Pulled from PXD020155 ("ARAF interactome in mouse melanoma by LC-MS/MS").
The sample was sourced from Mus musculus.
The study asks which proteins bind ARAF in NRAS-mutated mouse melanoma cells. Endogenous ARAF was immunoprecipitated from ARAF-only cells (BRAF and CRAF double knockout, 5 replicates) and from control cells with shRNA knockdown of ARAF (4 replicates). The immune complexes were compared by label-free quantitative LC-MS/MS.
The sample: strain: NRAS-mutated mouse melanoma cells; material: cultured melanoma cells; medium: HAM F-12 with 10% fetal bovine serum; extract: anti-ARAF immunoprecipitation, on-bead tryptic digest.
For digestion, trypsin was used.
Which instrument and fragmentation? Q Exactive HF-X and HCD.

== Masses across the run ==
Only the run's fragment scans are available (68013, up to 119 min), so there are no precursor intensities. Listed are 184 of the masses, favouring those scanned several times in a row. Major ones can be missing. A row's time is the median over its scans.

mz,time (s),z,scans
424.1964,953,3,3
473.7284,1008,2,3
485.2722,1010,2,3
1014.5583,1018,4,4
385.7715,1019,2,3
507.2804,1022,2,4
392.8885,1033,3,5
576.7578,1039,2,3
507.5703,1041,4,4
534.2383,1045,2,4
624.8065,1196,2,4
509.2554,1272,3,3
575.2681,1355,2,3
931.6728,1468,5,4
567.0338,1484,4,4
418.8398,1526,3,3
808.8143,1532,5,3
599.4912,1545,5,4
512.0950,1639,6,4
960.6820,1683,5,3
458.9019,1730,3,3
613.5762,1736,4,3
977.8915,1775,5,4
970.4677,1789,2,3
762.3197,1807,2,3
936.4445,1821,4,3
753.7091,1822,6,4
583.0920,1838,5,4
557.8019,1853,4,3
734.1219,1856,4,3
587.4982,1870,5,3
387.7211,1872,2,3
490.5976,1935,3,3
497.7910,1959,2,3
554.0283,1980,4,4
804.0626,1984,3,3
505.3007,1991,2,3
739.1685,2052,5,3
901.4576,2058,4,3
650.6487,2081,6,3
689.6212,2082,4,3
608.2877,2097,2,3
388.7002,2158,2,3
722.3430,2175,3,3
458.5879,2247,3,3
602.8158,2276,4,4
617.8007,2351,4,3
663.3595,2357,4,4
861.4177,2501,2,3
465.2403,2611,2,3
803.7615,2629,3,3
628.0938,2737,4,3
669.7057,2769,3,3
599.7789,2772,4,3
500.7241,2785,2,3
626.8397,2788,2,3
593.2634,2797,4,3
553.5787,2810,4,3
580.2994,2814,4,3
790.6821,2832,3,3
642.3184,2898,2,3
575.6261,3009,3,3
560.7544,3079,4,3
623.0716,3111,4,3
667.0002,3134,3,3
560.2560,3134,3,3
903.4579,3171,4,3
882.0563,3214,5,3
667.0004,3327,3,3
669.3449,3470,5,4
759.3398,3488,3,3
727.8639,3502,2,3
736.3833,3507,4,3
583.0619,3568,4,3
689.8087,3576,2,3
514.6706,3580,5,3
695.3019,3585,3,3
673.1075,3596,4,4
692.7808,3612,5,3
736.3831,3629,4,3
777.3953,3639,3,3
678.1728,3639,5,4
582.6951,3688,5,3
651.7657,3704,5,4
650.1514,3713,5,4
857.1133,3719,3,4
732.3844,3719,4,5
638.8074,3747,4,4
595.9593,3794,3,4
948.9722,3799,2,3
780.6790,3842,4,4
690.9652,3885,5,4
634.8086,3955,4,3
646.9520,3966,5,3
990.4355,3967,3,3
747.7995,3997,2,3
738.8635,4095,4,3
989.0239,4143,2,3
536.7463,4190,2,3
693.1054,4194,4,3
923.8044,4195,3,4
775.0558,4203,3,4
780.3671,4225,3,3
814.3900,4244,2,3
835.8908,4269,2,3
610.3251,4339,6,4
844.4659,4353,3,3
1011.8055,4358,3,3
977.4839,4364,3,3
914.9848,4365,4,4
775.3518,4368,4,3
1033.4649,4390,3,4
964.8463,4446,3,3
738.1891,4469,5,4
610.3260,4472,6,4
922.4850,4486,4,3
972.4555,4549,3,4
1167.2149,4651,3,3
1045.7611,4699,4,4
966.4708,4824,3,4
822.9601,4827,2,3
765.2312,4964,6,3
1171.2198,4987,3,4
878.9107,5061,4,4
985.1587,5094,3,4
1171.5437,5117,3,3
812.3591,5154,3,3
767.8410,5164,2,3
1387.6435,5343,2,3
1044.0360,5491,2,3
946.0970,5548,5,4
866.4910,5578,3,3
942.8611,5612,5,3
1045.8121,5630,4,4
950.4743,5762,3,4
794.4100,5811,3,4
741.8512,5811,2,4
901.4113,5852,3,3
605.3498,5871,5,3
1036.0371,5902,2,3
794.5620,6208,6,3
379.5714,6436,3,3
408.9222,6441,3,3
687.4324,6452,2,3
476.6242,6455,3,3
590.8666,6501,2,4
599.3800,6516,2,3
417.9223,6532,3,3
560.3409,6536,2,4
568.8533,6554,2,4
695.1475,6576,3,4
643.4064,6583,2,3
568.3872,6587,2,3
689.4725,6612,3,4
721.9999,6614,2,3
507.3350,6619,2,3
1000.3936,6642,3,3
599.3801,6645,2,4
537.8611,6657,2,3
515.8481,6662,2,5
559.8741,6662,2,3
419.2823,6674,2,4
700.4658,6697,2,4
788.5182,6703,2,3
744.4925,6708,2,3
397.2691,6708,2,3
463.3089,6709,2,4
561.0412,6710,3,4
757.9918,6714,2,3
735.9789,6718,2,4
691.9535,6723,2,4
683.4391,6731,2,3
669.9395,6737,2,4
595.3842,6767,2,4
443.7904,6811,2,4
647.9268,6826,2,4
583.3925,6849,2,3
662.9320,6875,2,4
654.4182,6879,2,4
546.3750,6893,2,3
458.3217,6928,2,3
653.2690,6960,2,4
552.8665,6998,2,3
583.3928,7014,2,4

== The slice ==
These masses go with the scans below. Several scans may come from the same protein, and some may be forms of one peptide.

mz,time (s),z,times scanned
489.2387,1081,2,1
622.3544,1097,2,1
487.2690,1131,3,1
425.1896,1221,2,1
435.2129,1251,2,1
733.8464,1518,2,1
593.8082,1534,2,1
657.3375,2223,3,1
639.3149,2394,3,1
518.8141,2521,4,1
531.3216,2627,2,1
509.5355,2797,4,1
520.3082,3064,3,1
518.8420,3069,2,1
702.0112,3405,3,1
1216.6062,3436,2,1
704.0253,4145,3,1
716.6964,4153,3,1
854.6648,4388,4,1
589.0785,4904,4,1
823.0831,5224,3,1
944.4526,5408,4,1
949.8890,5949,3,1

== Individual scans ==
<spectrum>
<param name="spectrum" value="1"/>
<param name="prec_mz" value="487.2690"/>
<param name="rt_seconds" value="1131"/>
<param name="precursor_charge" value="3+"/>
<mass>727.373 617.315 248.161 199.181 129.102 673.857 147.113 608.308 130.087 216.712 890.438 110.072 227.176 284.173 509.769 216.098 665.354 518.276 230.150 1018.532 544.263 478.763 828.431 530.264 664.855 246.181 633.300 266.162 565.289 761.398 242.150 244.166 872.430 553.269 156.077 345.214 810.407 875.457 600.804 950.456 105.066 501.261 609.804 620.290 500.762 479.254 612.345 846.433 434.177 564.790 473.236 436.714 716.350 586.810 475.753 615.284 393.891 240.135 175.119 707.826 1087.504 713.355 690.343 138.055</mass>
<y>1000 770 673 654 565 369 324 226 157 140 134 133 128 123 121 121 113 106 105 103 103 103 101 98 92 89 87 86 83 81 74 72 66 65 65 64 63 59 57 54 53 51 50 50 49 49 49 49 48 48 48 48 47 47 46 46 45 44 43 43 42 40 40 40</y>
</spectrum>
Peaks accounted for: 147.11 = y1, 284.17 = y2, 518.28 = y4, 633.30 = y5, 761.40 = y6, 890.44 = y7, 1018.53 = y8, 509.77 = y8²⁺, 617.32 = y10²⁺, 673.86 = y11²⁺, 227.18 = b2, 129.10 = y1-H2O, 130.09 = y1-NH3, 266.16 = y2-H2O, 615.28 = y5-H2O, 872.43 = y7-H2O, 436.71 = y7-H2O²⁺, 500.76 = y8-H2O²⁺, 501.26 = y8-NH3²⁺, 564.79 = y9-H2O²⁺, 565.29 = y9-NH3²⁺, 608.31 = y10-H2O²⁺, 664.86 = y11-H2O²⁺, 199.18 = a2, 216.10 = int SQ, 473.24 = int SQKE, 110.07 = Imm-H, 665.35 = y11-H2O²⁺ iso1
Proposed peptide: LLSQKEKDAYHK (0.99)
Protein: Nucleolar transcription factor 1 (Ubtf, P25976)

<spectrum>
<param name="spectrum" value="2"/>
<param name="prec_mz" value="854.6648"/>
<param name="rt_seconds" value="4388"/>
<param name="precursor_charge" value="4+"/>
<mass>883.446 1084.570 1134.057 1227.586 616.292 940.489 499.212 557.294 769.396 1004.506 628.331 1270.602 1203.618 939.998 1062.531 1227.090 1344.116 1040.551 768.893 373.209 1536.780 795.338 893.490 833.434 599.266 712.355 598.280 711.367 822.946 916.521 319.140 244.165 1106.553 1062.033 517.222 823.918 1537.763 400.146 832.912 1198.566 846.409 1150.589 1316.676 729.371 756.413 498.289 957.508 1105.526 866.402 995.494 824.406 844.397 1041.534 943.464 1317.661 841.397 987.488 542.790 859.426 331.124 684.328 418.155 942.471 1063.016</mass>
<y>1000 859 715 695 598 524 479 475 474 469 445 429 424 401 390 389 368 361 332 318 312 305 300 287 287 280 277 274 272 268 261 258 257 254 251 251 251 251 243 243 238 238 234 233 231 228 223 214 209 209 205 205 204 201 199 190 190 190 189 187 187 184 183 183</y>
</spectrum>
Peaks accounted for: 373.21 = y3, 557.29 = y5, 628.33 = y6, 756.41 = y7, 893.49 = y8, 1040.55 = y9, 1203.62 = y10, 1316.68 = y11, 1536.78 = y13, 768.89 = y13²⁺, 832.91 = y14²⁺, 883.45 = y15²⁺, 940.00 = y16²⁺, 1004.51 = y17²⁺, 1062.03 = y18²⁺, 1105.53 = y19²⁺, 1134.06 = y20²⁺, 1198.57 = y21²⁺, 1227.09 = y22²⁺, 1270.60 = y23²⁺, 1344.12 = y24²⁺, 331.12 = b3, 418.16 = b4, 517.22 = b5, 616.29 = b6, 729.37 = b7, 823.92 = y14-H2O²⁺, 824.41 = y14-NH3²⁺, 995.49 = y17-H2O²⁺, 400.15 = b4-H2O, 499.21 = b5-H2O, 598.28 = b6-H2O, 599.27 = b6-NH3, 711.37 = b7-H2O, 712.36 = b7-NH3, 859.43 = b8-NH3, 769.40 = y13²⁺ iso1, 1062.53 = y18²⁺ iso1, 1227.59 = y22²⁺ iso1
Proposed peptide: NTDSVVIFSGEGSDELTQGYIYFHKAPSPEK (0.99)
Protein: Asparagine synthetase [glutamine-hydrolyzing] (Asns, Q61024)

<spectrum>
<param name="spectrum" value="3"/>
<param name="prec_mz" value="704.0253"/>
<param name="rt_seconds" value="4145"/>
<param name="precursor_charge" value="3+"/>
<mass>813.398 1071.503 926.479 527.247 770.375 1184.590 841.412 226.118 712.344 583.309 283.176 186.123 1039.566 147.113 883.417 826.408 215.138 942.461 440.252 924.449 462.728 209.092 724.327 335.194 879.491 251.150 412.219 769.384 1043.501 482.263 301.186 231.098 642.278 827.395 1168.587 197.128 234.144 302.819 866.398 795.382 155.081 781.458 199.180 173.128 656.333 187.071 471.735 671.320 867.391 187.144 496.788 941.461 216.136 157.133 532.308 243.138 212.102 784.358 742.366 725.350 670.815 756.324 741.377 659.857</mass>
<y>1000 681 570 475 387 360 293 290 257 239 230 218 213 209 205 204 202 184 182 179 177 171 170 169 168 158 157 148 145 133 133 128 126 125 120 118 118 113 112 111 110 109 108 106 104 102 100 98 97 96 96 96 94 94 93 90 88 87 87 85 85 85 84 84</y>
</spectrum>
Peaks accounted for: 147.11 = y1, 234.14 = y2, 335.19 = y3, 482.26 = y4, 583.31 = y5, 712.34 = y6, 813.40 = y7, 926.48 = y8, 1039.57 = y9, 770.38 = b7, 841.41 = b8, 942.46 = b9, 471.74 = b9²⁺, 1071.50 = b10, 1184.59 = b11, 216.14 = y2-H2O, 795.38 = y7-H2O, 924.45 = b9-H2O, 462.73 = b9-H2O²⁺, 527.25 = b10-H2O²⁺, 187.07 = int EG, 187.14 = int IT-CO, 197.13 = int IT-H2O, 215.14 = int IT, 231.10 = int TE
Proposed peptide: LRNAEGEATELITETFTSK (0.99)
Protein: General transcription and DNA repair factor IIH helicase/translocase subunit XPB (Ercc3, P49135)

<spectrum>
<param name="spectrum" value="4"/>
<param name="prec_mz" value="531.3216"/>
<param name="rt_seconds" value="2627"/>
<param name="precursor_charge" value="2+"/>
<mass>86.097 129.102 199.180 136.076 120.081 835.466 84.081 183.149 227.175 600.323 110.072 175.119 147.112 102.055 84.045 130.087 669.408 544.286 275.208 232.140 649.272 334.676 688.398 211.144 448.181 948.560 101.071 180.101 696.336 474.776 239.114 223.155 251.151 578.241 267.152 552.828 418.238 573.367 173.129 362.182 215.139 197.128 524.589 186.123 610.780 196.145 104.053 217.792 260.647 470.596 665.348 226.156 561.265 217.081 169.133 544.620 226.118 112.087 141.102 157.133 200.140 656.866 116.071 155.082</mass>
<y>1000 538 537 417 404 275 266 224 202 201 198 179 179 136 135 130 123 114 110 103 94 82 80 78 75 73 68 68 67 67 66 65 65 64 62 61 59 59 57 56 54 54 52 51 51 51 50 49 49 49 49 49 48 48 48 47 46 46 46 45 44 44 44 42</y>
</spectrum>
Peaks accounted for: 147.11 = y1, 275.21 = y2, 573.37 = y5, 688.40 = y6, 835.47 = y7, 418.24 = y7²⁺, 948.56 = y8, 474.78 = y8²⁺, 227.18 = b2, 129.10 = y1-H2O, 130.09 = y1-NH3, 199.18 = a2, 448.18 = int FDNA, 84.08 = Imm-K-NH3, 86.10 = Imm-L/I, 120.08 = Imm-F
Proposed peptide: ILFDNAIKK (0.99)
Protein: Asparagine synthetase [glutamine-hydrolyzing] (Asns, Q61024)

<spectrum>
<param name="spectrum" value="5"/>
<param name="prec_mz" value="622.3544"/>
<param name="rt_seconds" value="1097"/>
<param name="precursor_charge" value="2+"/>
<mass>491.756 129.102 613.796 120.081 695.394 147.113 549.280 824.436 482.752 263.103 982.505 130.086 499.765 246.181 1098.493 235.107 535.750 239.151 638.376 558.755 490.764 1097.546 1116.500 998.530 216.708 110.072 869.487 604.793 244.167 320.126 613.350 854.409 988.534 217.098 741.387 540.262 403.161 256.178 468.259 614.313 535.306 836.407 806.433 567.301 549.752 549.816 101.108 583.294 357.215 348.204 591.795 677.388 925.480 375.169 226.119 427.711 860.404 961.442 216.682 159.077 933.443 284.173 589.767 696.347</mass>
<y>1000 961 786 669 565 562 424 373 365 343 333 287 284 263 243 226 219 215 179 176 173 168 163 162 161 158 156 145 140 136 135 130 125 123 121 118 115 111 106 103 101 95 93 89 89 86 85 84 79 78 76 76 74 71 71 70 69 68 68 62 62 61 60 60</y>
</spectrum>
Peaks accounted for: 147.11 = y1, 246.18 = y2, 988.53 = y9, 256.18 = b2, 468.26 = b4, 741.39 = b7, 869.49 = b8, 998.53 = b9, 499.77 = b9²⁺, 129.10 = y1-H2O, 130.09 = y1-NH3, 357.22 = y3-H2O, 239.15 = b2-NH3, 490.76 = b9-H2O²⁺, 613.35 = prec-H2O²⁺, 614.31 = int PDATTK, 101.11 = Imm-K
Proposed peptide: VRPDATTKEVK (0.99)
Protein: Nucleolar transcription factor 1 (Ubtf, P25976)

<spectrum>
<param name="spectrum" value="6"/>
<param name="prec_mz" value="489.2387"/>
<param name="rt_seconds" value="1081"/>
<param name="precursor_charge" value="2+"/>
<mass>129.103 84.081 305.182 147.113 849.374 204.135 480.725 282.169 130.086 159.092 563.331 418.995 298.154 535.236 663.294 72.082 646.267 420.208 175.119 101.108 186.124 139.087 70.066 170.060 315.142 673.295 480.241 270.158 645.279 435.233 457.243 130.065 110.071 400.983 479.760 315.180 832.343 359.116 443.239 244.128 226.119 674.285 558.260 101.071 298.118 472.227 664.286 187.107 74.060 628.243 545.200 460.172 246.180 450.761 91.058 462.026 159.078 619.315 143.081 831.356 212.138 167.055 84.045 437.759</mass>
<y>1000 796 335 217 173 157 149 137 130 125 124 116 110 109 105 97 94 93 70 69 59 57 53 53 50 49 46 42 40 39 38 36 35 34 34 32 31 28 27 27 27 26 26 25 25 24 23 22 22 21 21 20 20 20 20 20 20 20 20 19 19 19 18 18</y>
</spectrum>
Peaks accounted for: 147.11 = y1, 204.14 = y2, 305.18 = y3, 420.21 = y4, 535.24 = y5, 663.29 = y6, 849.37 = y7, 315.18 = b2, 443.24 = b3, 558.26 = b4, 673.30 = b5, 831.36 = b7, 129.10 = y1-H2O, 130.09 = y1-NH3, 186.12 = y2-H2O, 187.11 = y2-NH3, 645.28 = y6-H2O, 646.27 = y6-NH3, 832.34 = y7-NH3, 298.15 = b2-NH3, 101.11 = a1, 480.73 = prec-NH3²⁺, 545.20 = int WQDD, 74.06 = Imm-T, 84.05 = Imm-Q-NH3, 84.08 = Imm-K-NH3, 101.07 = Imm-Q, 159.09 = Imm-W
Proposed peptide: KWQDDTGK (0.99)
Protein: Large ribosomal subunit protein uL3 (Rpl3, P27659)

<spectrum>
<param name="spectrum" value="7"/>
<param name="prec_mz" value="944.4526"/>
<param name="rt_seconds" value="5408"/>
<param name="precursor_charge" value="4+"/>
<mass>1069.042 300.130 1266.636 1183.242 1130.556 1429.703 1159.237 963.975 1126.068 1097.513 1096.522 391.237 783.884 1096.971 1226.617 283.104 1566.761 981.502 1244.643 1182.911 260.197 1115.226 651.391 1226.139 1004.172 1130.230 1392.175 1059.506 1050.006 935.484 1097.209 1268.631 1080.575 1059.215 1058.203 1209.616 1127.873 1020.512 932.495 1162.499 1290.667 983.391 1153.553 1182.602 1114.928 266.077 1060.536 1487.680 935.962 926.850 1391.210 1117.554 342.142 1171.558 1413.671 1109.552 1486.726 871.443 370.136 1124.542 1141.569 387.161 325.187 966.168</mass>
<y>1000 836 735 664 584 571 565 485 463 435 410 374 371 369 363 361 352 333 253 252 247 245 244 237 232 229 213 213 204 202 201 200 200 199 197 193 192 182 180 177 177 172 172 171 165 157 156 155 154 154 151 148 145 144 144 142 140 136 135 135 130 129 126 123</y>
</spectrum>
Peaks accounted for: 260.20 = y2, 391.24 = y3, 651.39 = y5, 981.50 = y8, 1080.58 = y9, 1209.62 = y10, 1266.64 = y11, 1429.70 = y12, 1566.76 = y13, 783.88 = y13²⁺, 963.98 = y17²⁺, 1020.51 = y18²⁺, 1069.04 = y19²⁺, 1126.07 = y20²⁺, 1182.60 = y21²⁺, 1226.14 = y22²⁺, 1391.21 = y25²⁺, 1058.20 = y28³⁺, 1096.52 = y29³⁺, 1130.23 = y30³⁺, 1159.24 = y31³⁺, 1182.91 = y32³⁺, 300.13 = b3, 387.16 = b4, 1060.54 = y19-NH3²⁺, 1117.55 = y20-NH3²⁺, 283.10 = b3-NH3, 370.14 = b4-NH3, 325.19 = int INP, 1130.56 = y30³⁺ iso1, 1183.24 = y32³⁺ iso1
Proposed peptide: NNASTDYDLSDKSINPLGGFVHYGEVTNDFIMLK (0.99)
Protein: Large ribosomal subunit protein uL3 (Rpl3, P27659)

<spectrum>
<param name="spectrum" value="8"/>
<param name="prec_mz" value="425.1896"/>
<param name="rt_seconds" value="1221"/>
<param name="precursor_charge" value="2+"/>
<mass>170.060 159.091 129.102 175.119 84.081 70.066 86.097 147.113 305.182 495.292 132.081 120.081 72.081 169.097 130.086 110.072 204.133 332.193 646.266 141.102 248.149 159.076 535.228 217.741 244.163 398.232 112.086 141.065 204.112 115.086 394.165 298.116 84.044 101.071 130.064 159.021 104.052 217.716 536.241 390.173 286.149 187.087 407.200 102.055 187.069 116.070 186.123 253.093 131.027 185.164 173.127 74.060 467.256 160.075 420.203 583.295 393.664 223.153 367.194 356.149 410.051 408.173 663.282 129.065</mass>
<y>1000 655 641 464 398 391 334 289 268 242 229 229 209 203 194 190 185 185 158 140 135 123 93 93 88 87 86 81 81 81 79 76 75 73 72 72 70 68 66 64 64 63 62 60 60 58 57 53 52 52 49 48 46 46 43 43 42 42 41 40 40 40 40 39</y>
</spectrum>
Compared with scan 6, the neutral mass is about 128.10 Da lighter. Shared peaks include that scan's y1, y2, y3, y4, y5 and y6.
Peaks accounted for: 147.11 = y1, 204.13 = y2, 305.18 = y3, 420.20 = y4, 535.23 = y5, 663.28 = y6, 129.10 = y1-H2O, 130.09 = y1-NH3, 186.12 = y2-H2O, 646.27 = y6-NH3, 298.12 = b2-NH3, 74.06 = Imm-T, 84.04 = Imm-Q-NH3, 84.08 = Imm-K-NH3, 101.07 = Imm-Q, 159.09 = Imm-W
Proposed peptide: WQDDTGK (0.99)
Protein: Large ribosomal subunit protein uL3 (Rpl3, P27659)

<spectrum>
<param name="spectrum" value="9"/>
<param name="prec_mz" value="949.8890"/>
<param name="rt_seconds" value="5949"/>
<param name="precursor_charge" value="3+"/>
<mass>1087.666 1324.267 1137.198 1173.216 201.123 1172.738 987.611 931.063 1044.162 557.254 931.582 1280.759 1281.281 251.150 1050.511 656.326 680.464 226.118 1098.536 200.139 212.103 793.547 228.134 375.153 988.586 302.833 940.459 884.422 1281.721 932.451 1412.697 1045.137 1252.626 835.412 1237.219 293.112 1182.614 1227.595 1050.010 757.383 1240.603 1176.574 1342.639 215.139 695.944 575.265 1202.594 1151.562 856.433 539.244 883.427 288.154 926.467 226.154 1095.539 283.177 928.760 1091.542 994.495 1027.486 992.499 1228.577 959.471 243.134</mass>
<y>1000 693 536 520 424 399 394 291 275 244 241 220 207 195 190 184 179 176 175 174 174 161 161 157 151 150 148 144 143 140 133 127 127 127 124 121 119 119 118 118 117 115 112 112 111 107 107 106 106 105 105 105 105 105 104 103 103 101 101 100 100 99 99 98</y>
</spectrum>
Peaks accounted for: 680.46 = y6, 793.55 = y7, 695.94 = y12²⁺, 931.06 = y16²⁺, 987.61 = y17²⁺, 1044.16 = y18²⁺, 1087.67 = y19²⁺, 1137.20 = y20²⁺, 1237.22 = y22²⁺, 1280.76 = y23²⁺, 1324.27 = y24²⁺, 201.12 = b2, 288.15 = b3, 575.27 = b6, 557.25 = b6-H2O, 656.33 = b7-H2O, 856.43 = b9-H2O, 1227.60 = b12-H2O, 215.14 = int IT, 243.13 = int LE, 375.15 = int SSEA
Proposed peptide: TVSSEAVSLLEEVITPRKDLPPLLLK (0.90)
Protein: RNA cytidine acetyltransferase (Nat10, Q8K224)

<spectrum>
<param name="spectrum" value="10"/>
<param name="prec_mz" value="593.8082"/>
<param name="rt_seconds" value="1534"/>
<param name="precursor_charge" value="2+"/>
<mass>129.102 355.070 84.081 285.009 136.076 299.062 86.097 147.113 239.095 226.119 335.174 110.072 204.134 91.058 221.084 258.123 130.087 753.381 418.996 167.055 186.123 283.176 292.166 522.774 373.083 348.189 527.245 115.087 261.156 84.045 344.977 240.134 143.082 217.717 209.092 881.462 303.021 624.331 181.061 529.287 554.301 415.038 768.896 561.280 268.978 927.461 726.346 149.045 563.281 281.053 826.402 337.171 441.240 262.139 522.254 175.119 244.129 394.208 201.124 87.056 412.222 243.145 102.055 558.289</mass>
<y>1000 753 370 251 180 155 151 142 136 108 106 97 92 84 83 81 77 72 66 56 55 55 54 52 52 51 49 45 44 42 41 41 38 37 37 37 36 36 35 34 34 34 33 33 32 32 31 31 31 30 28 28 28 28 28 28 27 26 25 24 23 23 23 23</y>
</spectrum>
Peaks accounted for: 147.11 = y1, 261.16 = y2, 348.19 = y3, 624.33 = y5, 753.38 = y6, 881.46 = y7, 441.24 = y7²⁺, 522.77 = y8²⁺, 558.29 = y9²⁺, 143.08 = b2, 563.28 = b5, 726.35 = b6, 129.10 = y1-H2O, 130.09 = y1-NH3, 243.15 = y2-H2O, 244.13 = y2-NH3, 115.09 = a2, 84.05 = Imm-E-H2O, 84.08 = Imm-K-NH3, 86.10 = Imm-L/I, 87.06 = Imm-N, 102.06 = Imm-E, 136.08 = Imm-Y
Proposed peptide: AAYKEYISNK (0.99)
Protein: Nucleolar transcription factor 1 (Ubtf, P25976)

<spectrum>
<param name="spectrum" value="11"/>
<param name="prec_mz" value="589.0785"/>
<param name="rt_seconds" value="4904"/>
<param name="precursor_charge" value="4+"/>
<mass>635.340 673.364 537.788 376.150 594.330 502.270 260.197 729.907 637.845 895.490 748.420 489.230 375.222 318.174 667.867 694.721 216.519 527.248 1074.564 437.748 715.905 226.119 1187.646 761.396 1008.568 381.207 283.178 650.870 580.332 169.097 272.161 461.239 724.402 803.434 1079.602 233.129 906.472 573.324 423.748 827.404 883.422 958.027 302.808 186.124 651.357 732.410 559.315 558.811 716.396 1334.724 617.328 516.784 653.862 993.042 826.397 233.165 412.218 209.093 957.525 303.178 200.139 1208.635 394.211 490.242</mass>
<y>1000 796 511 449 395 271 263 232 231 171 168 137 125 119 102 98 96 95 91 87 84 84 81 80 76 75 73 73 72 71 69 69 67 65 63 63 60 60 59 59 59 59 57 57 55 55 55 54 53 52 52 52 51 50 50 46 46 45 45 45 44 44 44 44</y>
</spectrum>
Peaks accounted for: 260.20 = y2, 375.22 = y3, 635.34 = y5, 318.17 = y5²⁺, 748.42 = y6, 1008.57 = y8, 1079.60 = y9, 1208.64 = y10, 957.53 = y16²⁺, 993.04 = y17²⁺, 694.72 = y18³⁺, 732.41 = y19³⁺, 272.16 = b3, 895.49 = b9, 516.78 = b10²⁺, 573.32 = b11²⁺, 637.85 = b12²⁺, 673.36 = b13²⁺, 729.91 = b14²⁺, 803.43 = b15²⁺, 617.33 = y5-H2O, 169.10 = int PA, 376.15 = int PYD, 461.24 = int EALF, 489.23 = int LPYD, 958.03 = y16²⁺ iso1
Proposed peptide: SALPALGREHLEALFLPYDLK (0.99)
Protein: RNA cytidine acetyltransferase (Nat10, Q8K224)

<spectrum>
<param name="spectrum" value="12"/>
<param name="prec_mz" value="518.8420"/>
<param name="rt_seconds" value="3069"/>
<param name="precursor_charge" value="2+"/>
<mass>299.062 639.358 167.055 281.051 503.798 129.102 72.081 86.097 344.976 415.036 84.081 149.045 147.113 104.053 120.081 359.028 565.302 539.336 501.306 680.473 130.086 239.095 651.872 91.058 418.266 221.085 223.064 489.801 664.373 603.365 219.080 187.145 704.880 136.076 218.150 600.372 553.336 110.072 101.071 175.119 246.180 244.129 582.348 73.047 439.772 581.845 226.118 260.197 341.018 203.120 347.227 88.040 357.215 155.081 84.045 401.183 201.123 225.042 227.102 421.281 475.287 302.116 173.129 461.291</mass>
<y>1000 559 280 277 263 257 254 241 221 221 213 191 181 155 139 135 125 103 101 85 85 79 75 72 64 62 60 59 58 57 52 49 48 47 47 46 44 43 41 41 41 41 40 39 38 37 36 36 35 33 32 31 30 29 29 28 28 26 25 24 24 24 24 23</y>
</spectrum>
Peaks accounted for: 147.11 = y1, 260.20 = y2, 680.47 = y6, 244.13 = b2, 357.22 = b3, 129.10 = y1-H2O, 130.09 = y1-NH3, 226.12 = b2-H2O, 227.10 = b2-NH3, 84.08 = Imm-K-NH3, 86.10 = Imm-L/I, 88.04 = Imm-D
Proposed peptide: KDLPPLLLK (0.90)
Protein: RNA cytidine acetyltransferase (Nat10, Q8K224)
Likely also present: GRLNRLPAAGVGDMVM[Oxidation]ATVK, 4+, precursor 518.78. Ions: 246.18 = y2, 347.23 = y3, 418.27 = y4, 565.30 = y5, 664.37 = y6

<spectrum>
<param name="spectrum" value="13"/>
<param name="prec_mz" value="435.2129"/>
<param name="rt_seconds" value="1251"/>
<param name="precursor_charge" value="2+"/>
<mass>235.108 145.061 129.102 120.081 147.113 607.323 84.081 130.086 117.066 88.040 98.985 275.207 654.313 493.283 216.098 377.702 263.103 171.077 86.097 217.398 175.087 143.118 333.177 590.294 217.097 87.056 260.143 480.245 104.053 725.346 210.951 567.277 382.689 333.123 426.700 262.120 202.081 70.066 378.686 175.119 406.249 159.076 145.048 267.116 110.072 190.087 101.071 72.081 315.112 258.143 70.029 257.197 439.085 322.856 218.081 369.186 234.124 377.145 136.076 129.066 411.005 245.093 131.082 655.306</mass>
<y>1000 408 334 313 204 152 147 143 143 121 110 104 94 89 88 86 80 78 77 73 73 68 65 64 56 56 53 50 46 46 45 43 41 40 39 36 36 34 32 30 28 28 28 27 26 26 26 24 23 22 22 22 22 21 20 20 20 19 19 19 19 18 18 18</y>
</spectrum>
Peaks accounted for: 147.11 = y1, 275.21 = y2, 406.25 = y3, 493.28 = y4, 607.32 = y5, 377.70 = y6²⁺, 263.10 = b2, 377.15 = b3, 129.10 = y1-H2O, 130.09 = y1-NH3, 257.20 = y2-H2O, 590.29 = y5-NH3, 369.19 = y6-NH3²⁺, 245.09 = b2-H2O, 88.04 = a1, 235.11 = a2, 426.70 = prec-NH3²⁺, 202.08 = int NS, 234.12 = int FN-CO, 260.14 = int MK, 262.12 = int FN, 315.11 = int NSM-H2O, 333.12 = int NSM, 84.08 = Imm-K-NH3, 87.06 = Imm-N, 104.05 = Imm-M, 120.08 = Imm-F
Proposed peptide: DFNSMKK (0.99)
Protein: Large ribosomal subunit protein uL3 (Rpl3, P27659)
Likely also present: SGASSFGEK, 2+, precursor 435.20. Ions: 145.06 = b2, 216.10 = b3, 333.18 = y3, 480.25 = y4, 567.28 = y5, 654.31 = y6, 725.35 = y7

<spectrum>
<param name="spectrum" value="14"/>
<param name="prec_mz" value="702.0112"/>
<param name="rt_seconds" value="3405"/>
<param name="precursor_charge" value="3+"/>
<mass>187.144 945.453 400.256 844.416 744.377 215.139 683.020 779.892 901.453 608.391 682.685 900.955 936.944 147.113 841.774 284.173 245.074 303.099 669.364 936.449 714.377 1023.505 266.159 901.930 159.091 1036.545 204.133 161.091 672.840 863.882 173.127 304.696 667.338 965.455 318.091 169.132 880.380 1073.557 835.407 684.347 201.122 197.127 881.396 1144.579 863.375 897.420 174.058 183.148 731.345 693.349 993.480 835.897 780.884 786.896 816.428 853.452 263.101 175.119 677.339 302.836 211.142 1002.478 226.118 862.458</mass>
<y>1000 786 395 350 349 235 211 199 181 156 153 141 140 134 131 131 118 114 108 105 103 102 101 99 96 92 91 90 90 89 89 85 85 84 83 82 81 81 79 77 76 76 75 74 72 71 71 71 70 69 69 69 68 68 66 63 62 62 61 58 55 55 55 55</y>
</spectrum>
Peaks accounted for: 147.11 = y1, 284.17 = y2, 669.36 = y5, 816.43 = y6, 1073.56 = y8, 672.84 = y11²⁺, 786.90 = y13²⁺, 844.42 = y14²⁺, 901.93 = y15²⁺, 945.45 = y16²⁺, 215.14 = b2, 266.16 = y2-H2O, 835.41 = y14-H2O²⁺, 835.90 = y14-NH3²⁺, 936.45 = y16-H2O²⁺, 936.94 = y16-NH3²⁺, 993.48 = y17-NH3²⁺, 197.13 = b2-H2O, 187.14 = a2, 173.13 = int LS-CO, 201.12 = int LS, 318.09 = int SDD
Proposed peptide: TLSDDLDEAAKEFQEKHK (0.99)
Protein: RNA cytidine acetyltransferase (Nat10, Q8K224)

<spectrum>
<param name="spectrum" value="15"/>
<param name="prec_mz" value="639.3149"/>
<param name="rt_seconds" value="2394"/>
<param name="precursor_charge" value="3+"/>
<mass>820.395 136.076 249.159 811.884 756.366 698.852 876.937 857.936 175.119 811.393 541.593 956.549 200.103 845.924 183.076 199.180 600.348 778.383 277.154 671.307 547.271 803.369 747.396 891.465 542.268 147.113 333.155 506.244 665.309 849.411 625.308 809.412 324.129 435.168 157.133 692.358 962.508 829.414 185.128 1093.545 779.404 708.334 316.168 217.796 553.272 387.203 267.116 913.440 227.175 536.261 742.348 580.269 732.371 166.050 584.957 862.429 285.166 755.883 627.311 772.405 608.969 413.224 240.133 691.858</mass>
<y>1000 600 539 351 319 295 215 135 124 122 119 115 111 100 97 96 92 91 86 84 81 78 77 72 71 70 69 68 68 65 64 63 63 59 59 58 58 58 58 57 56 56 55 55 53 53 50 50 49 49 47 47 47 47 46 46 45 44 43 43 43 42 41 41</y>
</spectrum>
Peaks accounted for: 175.12 = y1, 580.27 = y4, 708.33 = y5, 698.85 = y10²⁺, 756.37 = y11²⁺, 820.40 = y12²⁺, 876.94 = y13²⁺, 584.96 = y13³⁺, 277.15 = b2, 811.39 = y12-H2O²⁺, 811.88 = y12-NH3²⁺, 387.20 = b3-H2O, 249.16 = a2, 285.17 = int QR, 136.08 = Imm-Y
Proposed peptide: YIQDFQREKQEFER (0.99)
Protein: Nucleolar transcription factor 1 (Ubtf, P25976)

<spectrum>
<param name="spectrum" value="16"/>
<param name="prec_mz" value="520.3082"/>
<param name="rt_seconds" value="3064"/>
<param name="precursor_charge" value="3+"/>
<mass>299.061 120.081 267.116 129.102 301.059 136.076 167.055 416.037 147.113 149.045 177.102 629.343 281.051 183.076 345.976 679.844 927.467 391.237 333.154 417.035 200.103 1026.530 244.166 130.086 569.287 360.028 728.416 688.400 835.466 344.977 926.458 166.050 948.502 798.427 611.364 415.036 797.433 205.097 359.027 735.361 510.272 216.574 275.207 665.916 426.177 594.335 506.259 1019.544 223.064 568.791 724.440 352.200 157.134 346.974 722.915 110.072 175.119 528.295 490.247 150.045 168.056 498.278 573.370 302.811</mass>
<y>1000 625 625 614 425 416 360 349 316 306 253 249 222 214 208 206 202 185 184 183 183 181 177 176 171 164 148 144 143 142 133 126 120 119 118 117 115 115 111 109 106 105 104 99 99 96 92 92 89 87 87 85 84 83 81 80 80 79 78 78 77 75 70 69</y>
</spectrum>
Against scan 4, the neutral mass is about 497.27 Da heavier. Shared peaks include that scan's y1, y2, y5, y6 and y7. Moved by the same mass: scan 4's b2 to 724.44 (b6 here).
Peaks accounted for: 147.11 = y1, 275.21 = y2, 573.37 = y5, 688.40 = y6, 835.47 = y7, 665.92 = y11²⁺, 498.28 = b4, 611.36 = b5, 724.44 = b6, 129.10 = y1-H2O, 130.09 = y1-NH3, 594.34 = b5-NH3, 120.08 = Imm-F
Proposed peptide: NNLRILFDNAIKK (0.99)
Protein: Asparagine synthetase [glutamine-hydrolyzing] (Asns, Q61024)

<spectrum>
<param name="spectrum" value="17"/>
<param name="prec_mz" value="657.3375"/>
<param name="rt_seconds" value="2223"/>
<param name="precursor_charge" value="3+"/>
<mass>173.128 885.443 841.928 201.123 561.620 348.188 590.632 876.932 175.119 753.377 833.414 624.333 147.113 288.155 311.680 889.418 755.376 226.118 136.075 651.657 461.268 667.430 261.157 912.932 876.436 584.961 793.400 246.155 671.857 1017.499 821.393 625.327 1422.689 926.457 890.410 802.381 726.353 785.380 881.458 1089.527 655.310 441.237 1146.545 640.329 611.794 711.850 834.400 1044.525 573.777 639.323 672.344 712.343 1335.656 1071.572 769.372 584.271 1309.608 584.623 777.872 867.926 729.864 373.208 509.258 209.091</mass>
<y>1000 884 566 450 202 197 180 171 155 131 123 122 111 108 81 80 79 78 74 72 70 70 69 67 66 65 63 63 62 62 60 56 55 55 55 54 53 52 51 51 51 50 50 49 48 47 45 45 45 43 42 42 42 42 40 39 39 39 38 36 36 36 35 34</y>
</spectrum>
Compared with scan 10, the neutral mass is about 783.39 Da heavier. The peaks in common include scan 10's y1, y2, y3, y5, y6, y7 and y7²⁺. Shifted by that mass: that scan's b2 to 926.46 (b9 here).
Peaks accounted for: 147.11 = y1, 261.16 = y2, 348.19 = y3, 461.27 = y4, 624.33 = y5, 753.38 = y6, 881.46 = y7, 441.24 = y7²⁺, 1044.53 = y8, 671.86 = y11²⁺, 793.40 = y13²⁺, 841.93 = y14²⁺, 561.62 = y14³⁺, 885.44 = y15²⁺, 590.63 = y15³⁺, 201.12 = b2, 288.16 = b3, 926.46 = b9, 1089.53 = b10, 755.38 = b13²⁺, 833.41 = y14-NH3²⁺, 876.44 = y15-H2O²⁺, 876.93 = y15-NH3²⁺, 173.13 = a2, 651.66 = prec-NH3³⁺, 226.12 = int PQ, 584.27 = int YKEY, 639.32 = int PQDRAA, 136.08 = Imm-Y
Proposed peptide: SLSPQDRAAYKEYISNK (0.99)
Protein: Nucleolar transcription factor 1 (Ubtf, P25976)

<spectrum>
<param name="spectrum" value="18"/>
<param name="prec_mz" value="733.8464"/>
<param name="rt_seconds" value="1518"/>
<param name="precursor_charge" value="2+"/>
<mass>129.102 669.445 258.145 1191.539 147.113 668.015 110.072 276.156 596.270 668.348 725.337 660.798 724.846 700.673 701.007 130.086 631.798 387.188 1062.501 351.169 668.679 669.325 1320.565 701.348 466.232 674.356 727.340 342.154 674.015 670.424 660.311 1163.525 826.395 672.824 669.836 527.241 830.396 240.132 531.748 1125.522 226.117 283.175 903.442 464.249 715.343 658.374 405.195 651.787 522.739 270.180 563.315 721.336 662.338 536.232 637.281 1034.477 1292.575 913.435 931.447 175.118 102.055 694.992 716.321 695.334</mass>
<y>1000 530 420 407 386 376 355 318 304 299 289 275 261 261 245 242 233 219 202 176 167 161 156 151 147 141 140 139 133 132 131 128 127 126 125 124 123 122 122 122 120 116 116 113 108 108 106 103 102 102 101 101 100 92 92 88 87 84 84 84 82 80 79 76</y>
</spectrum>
Peaks accounted for: 147.11 = y1, 276.16 = y2, 405.20 = y3, 536.23 = y4, 637.28 = y5, 1125.52 = y9, 631.80 = y10²⁺, 660.31 = y11²⁺, 342.15 = b3, 830.40 = b7, 931.45 = b8, 466.23 = b8²⁺, 1062.50 = b9, 531.75 = b9²⁺, 1191.54 = b10, 596.27 = b10²⁺, 1320.57 = b11, 660.80 = b11²⁺, 129.10 = y1-H2O, 130.09 = y1-NH3, 258.15 = y2-H2O, 387.19 = y3-H2O, 913.44 = b8-H2O, 522.74 = b9-H2O²⁺, 651.79 = b11-H2O²⁺, 1292.58 = a11, 724.85 = prec-H2O²⁺, 725.34 = prec-NH3²⁺, 102.06 = Imm-E, 110.07 = Imm-H
Proposed peptide: FGHGRFQTMEEK (0.99)
Protein: Large ribosomal subunit protein uL3 (Rpl3, P27659)

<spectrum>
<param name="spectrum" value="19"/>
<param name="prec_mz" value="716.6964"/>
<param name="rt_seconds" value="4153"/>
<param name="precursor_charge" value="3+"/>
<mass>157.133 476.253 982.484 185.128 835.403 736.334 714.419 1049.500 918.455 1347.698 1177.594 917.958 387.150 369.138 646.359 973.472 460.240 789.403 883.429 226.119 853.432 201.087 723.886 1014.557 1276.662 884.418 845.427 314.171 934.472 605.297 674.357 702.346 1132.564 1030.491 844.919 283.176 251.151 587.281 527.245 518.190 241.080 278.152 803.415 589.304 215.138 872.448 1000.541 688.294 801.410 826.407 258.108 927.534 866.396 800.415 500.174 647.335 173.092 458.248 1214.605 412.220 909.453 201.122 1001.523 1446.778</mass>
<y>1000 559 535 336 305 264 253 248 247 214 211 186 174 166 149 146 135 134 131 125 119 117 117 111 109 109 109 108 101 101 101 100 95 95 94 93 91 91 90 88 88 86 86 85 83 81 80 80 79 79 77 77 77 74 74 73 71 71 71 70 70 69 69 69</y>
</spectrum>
Peaks accounted for: 278.15 = y2, 476.25 = y4, 605.30 = y5, 736.33 = y6, 835.40 = y7, 934.47 = y8, 1049.50 = y9, 1177.59 = y10, 589.30 = y10²⁺, 1276.66 = y11, 1347.70 = y12, 674.36 = y12²⁺, 1446.78 = y13, 723.89 = y13²⁺, 789.40 = y14²⁺, 853.43 = y15²⁺, 917.96 = y16²⁺, 982.48 = y17²⁺, 185.13 = b2, 314.17 = b3, 1214.61 = b11, 587.28 = y5-H2O, 844.92 = y15-NH3²⁺, 909.45 = y16-NH3²⁺, 973.47 = y17-H2O²⁺, 157.13 = a2, 258.11 = int EQ, 369.14 = int EEQ-H2O, 387.15 = int EEQ, 518.19 = int EEQM, 845.43 = y15-NH3²⁺ iso1, 918.46 = y16²⁺ iso1
Proposed peptide: AIEEQMVAVKDVVMEPTMK (0.99)
Protein: RNA cytidine acetyltransferase (Nat10, Q8K224)

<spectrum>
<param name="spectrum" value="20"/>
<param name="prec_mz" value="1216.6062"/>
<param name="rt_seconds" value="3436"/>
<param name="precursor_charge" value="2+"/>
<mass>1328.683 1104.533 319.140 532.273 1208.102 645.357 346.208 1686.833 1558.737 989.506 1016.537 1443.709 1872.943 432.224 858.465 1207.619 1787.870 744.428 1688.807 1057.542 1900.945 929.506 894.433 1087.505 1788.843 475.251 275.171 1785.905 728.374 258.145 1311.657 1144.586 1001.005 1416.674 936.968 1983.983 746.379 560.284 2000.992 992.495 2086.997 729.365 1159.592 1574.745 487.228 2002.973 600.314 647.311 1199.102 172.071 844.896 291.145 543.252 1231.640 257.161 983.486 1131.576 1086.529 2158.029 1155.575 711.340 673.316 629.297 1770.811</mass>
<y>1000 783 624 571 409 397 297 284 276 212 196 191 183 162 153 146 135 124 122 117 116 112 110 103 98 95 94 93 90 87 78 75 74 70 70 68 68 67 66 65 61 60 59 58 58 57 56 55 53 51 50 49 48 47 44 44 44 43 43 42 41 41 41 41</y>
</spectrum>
Peaks accounted for: 275.17 = y2, 346.21 = y3, 475.25 = y4, 532.27 = y5, 645.36 = y6, 744.43 = y7, 858.47 = y8, 929.51 = y9, 1016.54 = y10, 1144.59 = y11, 1231.64 = y12, 1328.68 = y13, 1443.71 = y14, 1558.74 = y15, 1686.83 = y16, 1785.91 = y17, 1872.94 = y18, 936.97 = y18²⁺, 2000.99 = y19, 1001.01 = y19²⁺, 1057.54 = y20²⁺, 1159.59 = y22²⁺, 172.07 = b2, 319.14 = b3, 432.22 = b4, 560.28 = b5, 647.31 = b6, 746.38 = b7, 989.51 = b9, 1104.53 = b10, 1416.67 = b13, 1574.75 = b15, 844.90 = b16²⁺, 1787.87 = b17, 894.43 = b17²⁺, 1900.95 = b18, 2087.00 = b20, 2158.03 = b21, 257.16 = y2-H2O, 258.15 = y2-NH3, 1311.66 = y13-NH3, 543.25 = b5-NH3, 728.37 = b7-H2O, 1086.53 = b10-H2O, 1087.51 = b10-NH3, 291.15 = a3, 1208.10 = prec-NH3²⁺
Proposed peptide: NGFIQSVKDDPSQSANVLGEAQK (0.75)

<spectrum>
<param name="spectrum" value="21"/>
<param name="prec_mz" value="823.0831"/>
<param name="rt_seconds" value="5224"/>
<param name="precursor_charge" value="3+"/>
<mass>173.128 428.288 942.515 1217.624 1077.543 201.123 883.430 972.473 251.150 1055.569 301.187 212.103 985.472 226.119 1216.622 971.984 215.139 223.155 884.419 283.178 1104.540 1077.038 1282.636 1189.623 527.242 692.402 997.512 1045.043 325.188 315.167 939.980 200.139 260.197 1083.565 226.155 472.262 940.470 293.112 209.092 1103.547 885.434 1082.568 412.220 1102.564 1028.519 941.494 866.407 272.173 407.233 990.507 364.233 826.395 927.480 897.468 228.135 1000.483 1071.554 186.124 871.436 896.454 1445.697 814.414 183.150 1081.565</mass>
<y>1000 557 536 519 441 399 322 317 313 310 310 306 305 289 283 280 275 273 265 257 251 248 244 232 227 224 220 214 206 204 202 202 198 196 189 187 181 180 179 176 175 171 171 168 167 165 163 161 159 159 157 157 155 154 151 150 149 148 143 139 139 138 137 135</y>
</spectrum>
Peaks accounted for: 260.20 = y2, 407.23 = y3, 896.45 = y7, 997.51 = y8, 1282.64 = y11, 1445.70 = y12, 1028.52 = y18²⁺, 1077.04 = y19²⁺, 201.12 = b2, 315.17 = b3, 412.22 = b4, 1045.04 = y19-CH4SO²⁺, 173.13 = a2, 228.14 = int LGG, 325.19 = int INP, 1077.54 = y19²⁺ iso1
Proposed peptide: SINPLGGFVHYGEVTNDFIM[Oxidation]LK (0.90)
Protein: Large ribosomal subunit protein uL3 (Rpl3, P27659)

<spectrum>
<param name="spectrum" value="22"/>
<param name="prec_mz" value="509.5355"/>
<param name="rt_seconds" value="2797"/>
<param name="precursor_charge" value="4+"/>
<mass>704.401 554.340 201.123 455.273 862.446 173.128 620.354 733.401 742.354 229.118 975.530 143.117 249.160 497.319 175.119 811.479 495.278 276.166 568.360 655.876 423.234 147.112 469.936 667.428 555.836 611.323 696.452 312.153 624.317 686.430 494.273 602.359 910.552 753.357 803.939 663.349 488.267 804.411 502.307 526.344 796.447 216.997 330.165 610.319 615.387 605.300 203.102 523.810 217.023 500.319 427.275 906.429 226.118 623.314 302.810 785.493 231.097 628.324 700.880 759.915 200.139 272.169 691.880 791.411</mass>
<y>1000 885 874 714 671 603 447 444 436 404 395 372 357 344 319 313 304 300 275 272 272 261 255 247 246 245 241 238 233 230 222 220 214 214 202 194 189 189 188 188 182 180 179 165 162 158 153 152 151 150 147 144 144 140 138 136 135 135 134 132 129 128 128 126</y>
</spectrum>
Peaks accounted for: 175.12 = y1, 272.17 = y2, 497.32 = y4, 249.16 = y4²⁺, 568.36 = y5, 696.45 = y6, 811.48 = y7, 910.55 = y8, 555.84 = y10²⁺, 620.35 = y11²⁺, 655.88 = y12²⁺, 704.40 = y13²⁺, 469.94 = y13³⁺, 803.94 = y15²⁺, 229.12 = b2, 330.17 = b3, 628.32 = b6, 276.17 = y5-NH3²⁺, 759.92 = y14-NH3²⁺, 312.15 = b3-H2O, 610.32 = b6-H2O, 201.12 = a2
Proposed peptide: VETVAQPAESLVDKAPKPR (0.99)
Protein: MKIAA3013 protein (Scaf11, Q6ZPE9)

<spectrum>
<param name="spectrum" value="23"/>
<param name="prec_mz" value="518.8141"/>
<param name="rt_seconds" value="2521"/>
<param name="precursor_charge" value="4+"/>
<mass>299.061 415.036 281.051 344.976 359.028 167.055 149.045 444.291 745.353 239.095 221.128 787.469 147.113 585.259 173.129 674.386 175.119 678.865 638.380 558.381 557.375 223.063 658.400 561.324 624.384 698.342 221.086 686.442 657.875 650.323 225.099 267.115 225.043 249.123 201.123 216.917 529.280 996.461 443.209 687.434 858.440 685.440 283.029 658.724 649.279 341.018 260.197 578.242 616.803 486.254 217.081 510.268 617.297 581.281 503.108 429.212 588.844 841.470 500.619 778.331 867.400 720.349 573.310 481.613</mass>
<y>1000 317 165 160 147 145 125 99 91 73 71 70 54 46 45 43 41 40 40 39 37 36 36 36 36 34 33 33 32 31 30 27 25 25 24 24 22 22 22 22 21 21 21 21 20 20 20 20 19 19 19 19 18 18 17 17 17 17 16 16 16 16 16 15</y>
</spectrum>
Peaks accounted for: 147.11 = y1, 260.20 = y2, 588.84 = b11²⁺, 638.38 = b12²⁺, 500.62 = b14³⁺, 841.47 = b16-H2O²⁺
Proposed peptide: VVEARPARPVTVHSISLLK (0.90)
Protein: Pseudouridylate synthase TRUB1 (Trub1, Q8C0D0)

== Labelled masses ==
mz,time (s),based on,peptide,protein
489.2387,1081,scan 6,KWQDDTGK,Rpl3
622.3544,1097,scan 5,VRPDATTKEVK,Ubtf
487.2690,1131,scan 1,LLSQKEKDAYHK,Ubtf
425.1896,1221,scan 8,WQDDTGK,Rpl3
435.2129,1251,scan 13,DFNSMKK,Rpl3
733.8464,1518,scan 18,FGHGRFQTMEEK,Rpl3
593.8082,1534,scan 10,AAYKEYISNK,Ubtf
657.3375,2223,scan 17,SLSPQDRAAYKEYISNK,Ubtf
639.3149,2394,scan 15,YIQDFQREKQEFER,Ubtf
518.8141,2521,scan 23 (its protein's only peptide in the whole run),VVEARPARPVTVHSISLLK,Trub1 (rests on one peptide)
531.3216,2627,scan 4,ILFDNAIKK,Asns
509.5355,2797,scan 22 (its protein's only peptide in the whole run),VETVAQPAESLVDKAPKPR,Scaf11 (rests on one peptide)
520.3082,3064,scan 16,NNLRILFDNAIKK,Asns
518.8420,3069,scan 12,KDLPPLLLK,Nat10
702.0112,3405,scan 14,TLSDDLDEAAKEFQEKHK,Nat10
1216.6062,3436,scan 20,NGFIQSVKDDPSQSANVLGEAQK (uncertain),-
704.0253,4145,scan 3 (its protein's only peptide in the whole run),LRNAEGEATELITETFTSK,Ercc3 (rests on one peptide)
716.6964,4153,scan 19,AIEEQMVAVKDVVMEPTMK,Nat10
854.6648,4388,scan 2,NTDSVVIFSGEGSDELTQGYIYFHKAPSPEK,Asns
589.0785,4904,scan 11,SALPALGREHLEALFLPYDLK,Nat10
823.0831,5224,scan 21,SINPLGGFVHYGEVTNDFIM[Oxidation]LK,Rpl3
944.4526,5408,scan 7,NNASTDYDLSDKSINPLGGFVHYGEVTNDFIMLK,Rpl3
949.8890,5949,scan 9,TVSSEAVSLLEEVITPRKDLPPLLLK,Nat10

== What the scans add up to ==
- Scans 1, 5, 10, 15 and 17: 5 peptides of Nucleolar transcription factor 1 (Ubtf, P25976). These scans cover residues 161-174, 217-227, 334-345 and 636-652 of its 765 residues.
- Scans 2, 4 and 16: 3 peptides of Asparagine synthetase [glutamine-hydrolyzing] (Asns, Q61024). These scans cover residues 233-245 and 355-385 of its 561 residues.
- Scans 6, 7, 8, 13, 18 and 21: 6 peptides of Large ribosomal subunit protein uL3 (Rpl3, P27659). These scans cover residues 136-143, 149-155, 301-334 and 374-385 of its 403 residues.
- Scans 9, 11, 12, 14 and 19: 5 peptides of RNA cytidine acetyltransferase (Nat10, Q8K224). These scans cover residues 672-697, 803-823 and 913-949 of its 1024 residues.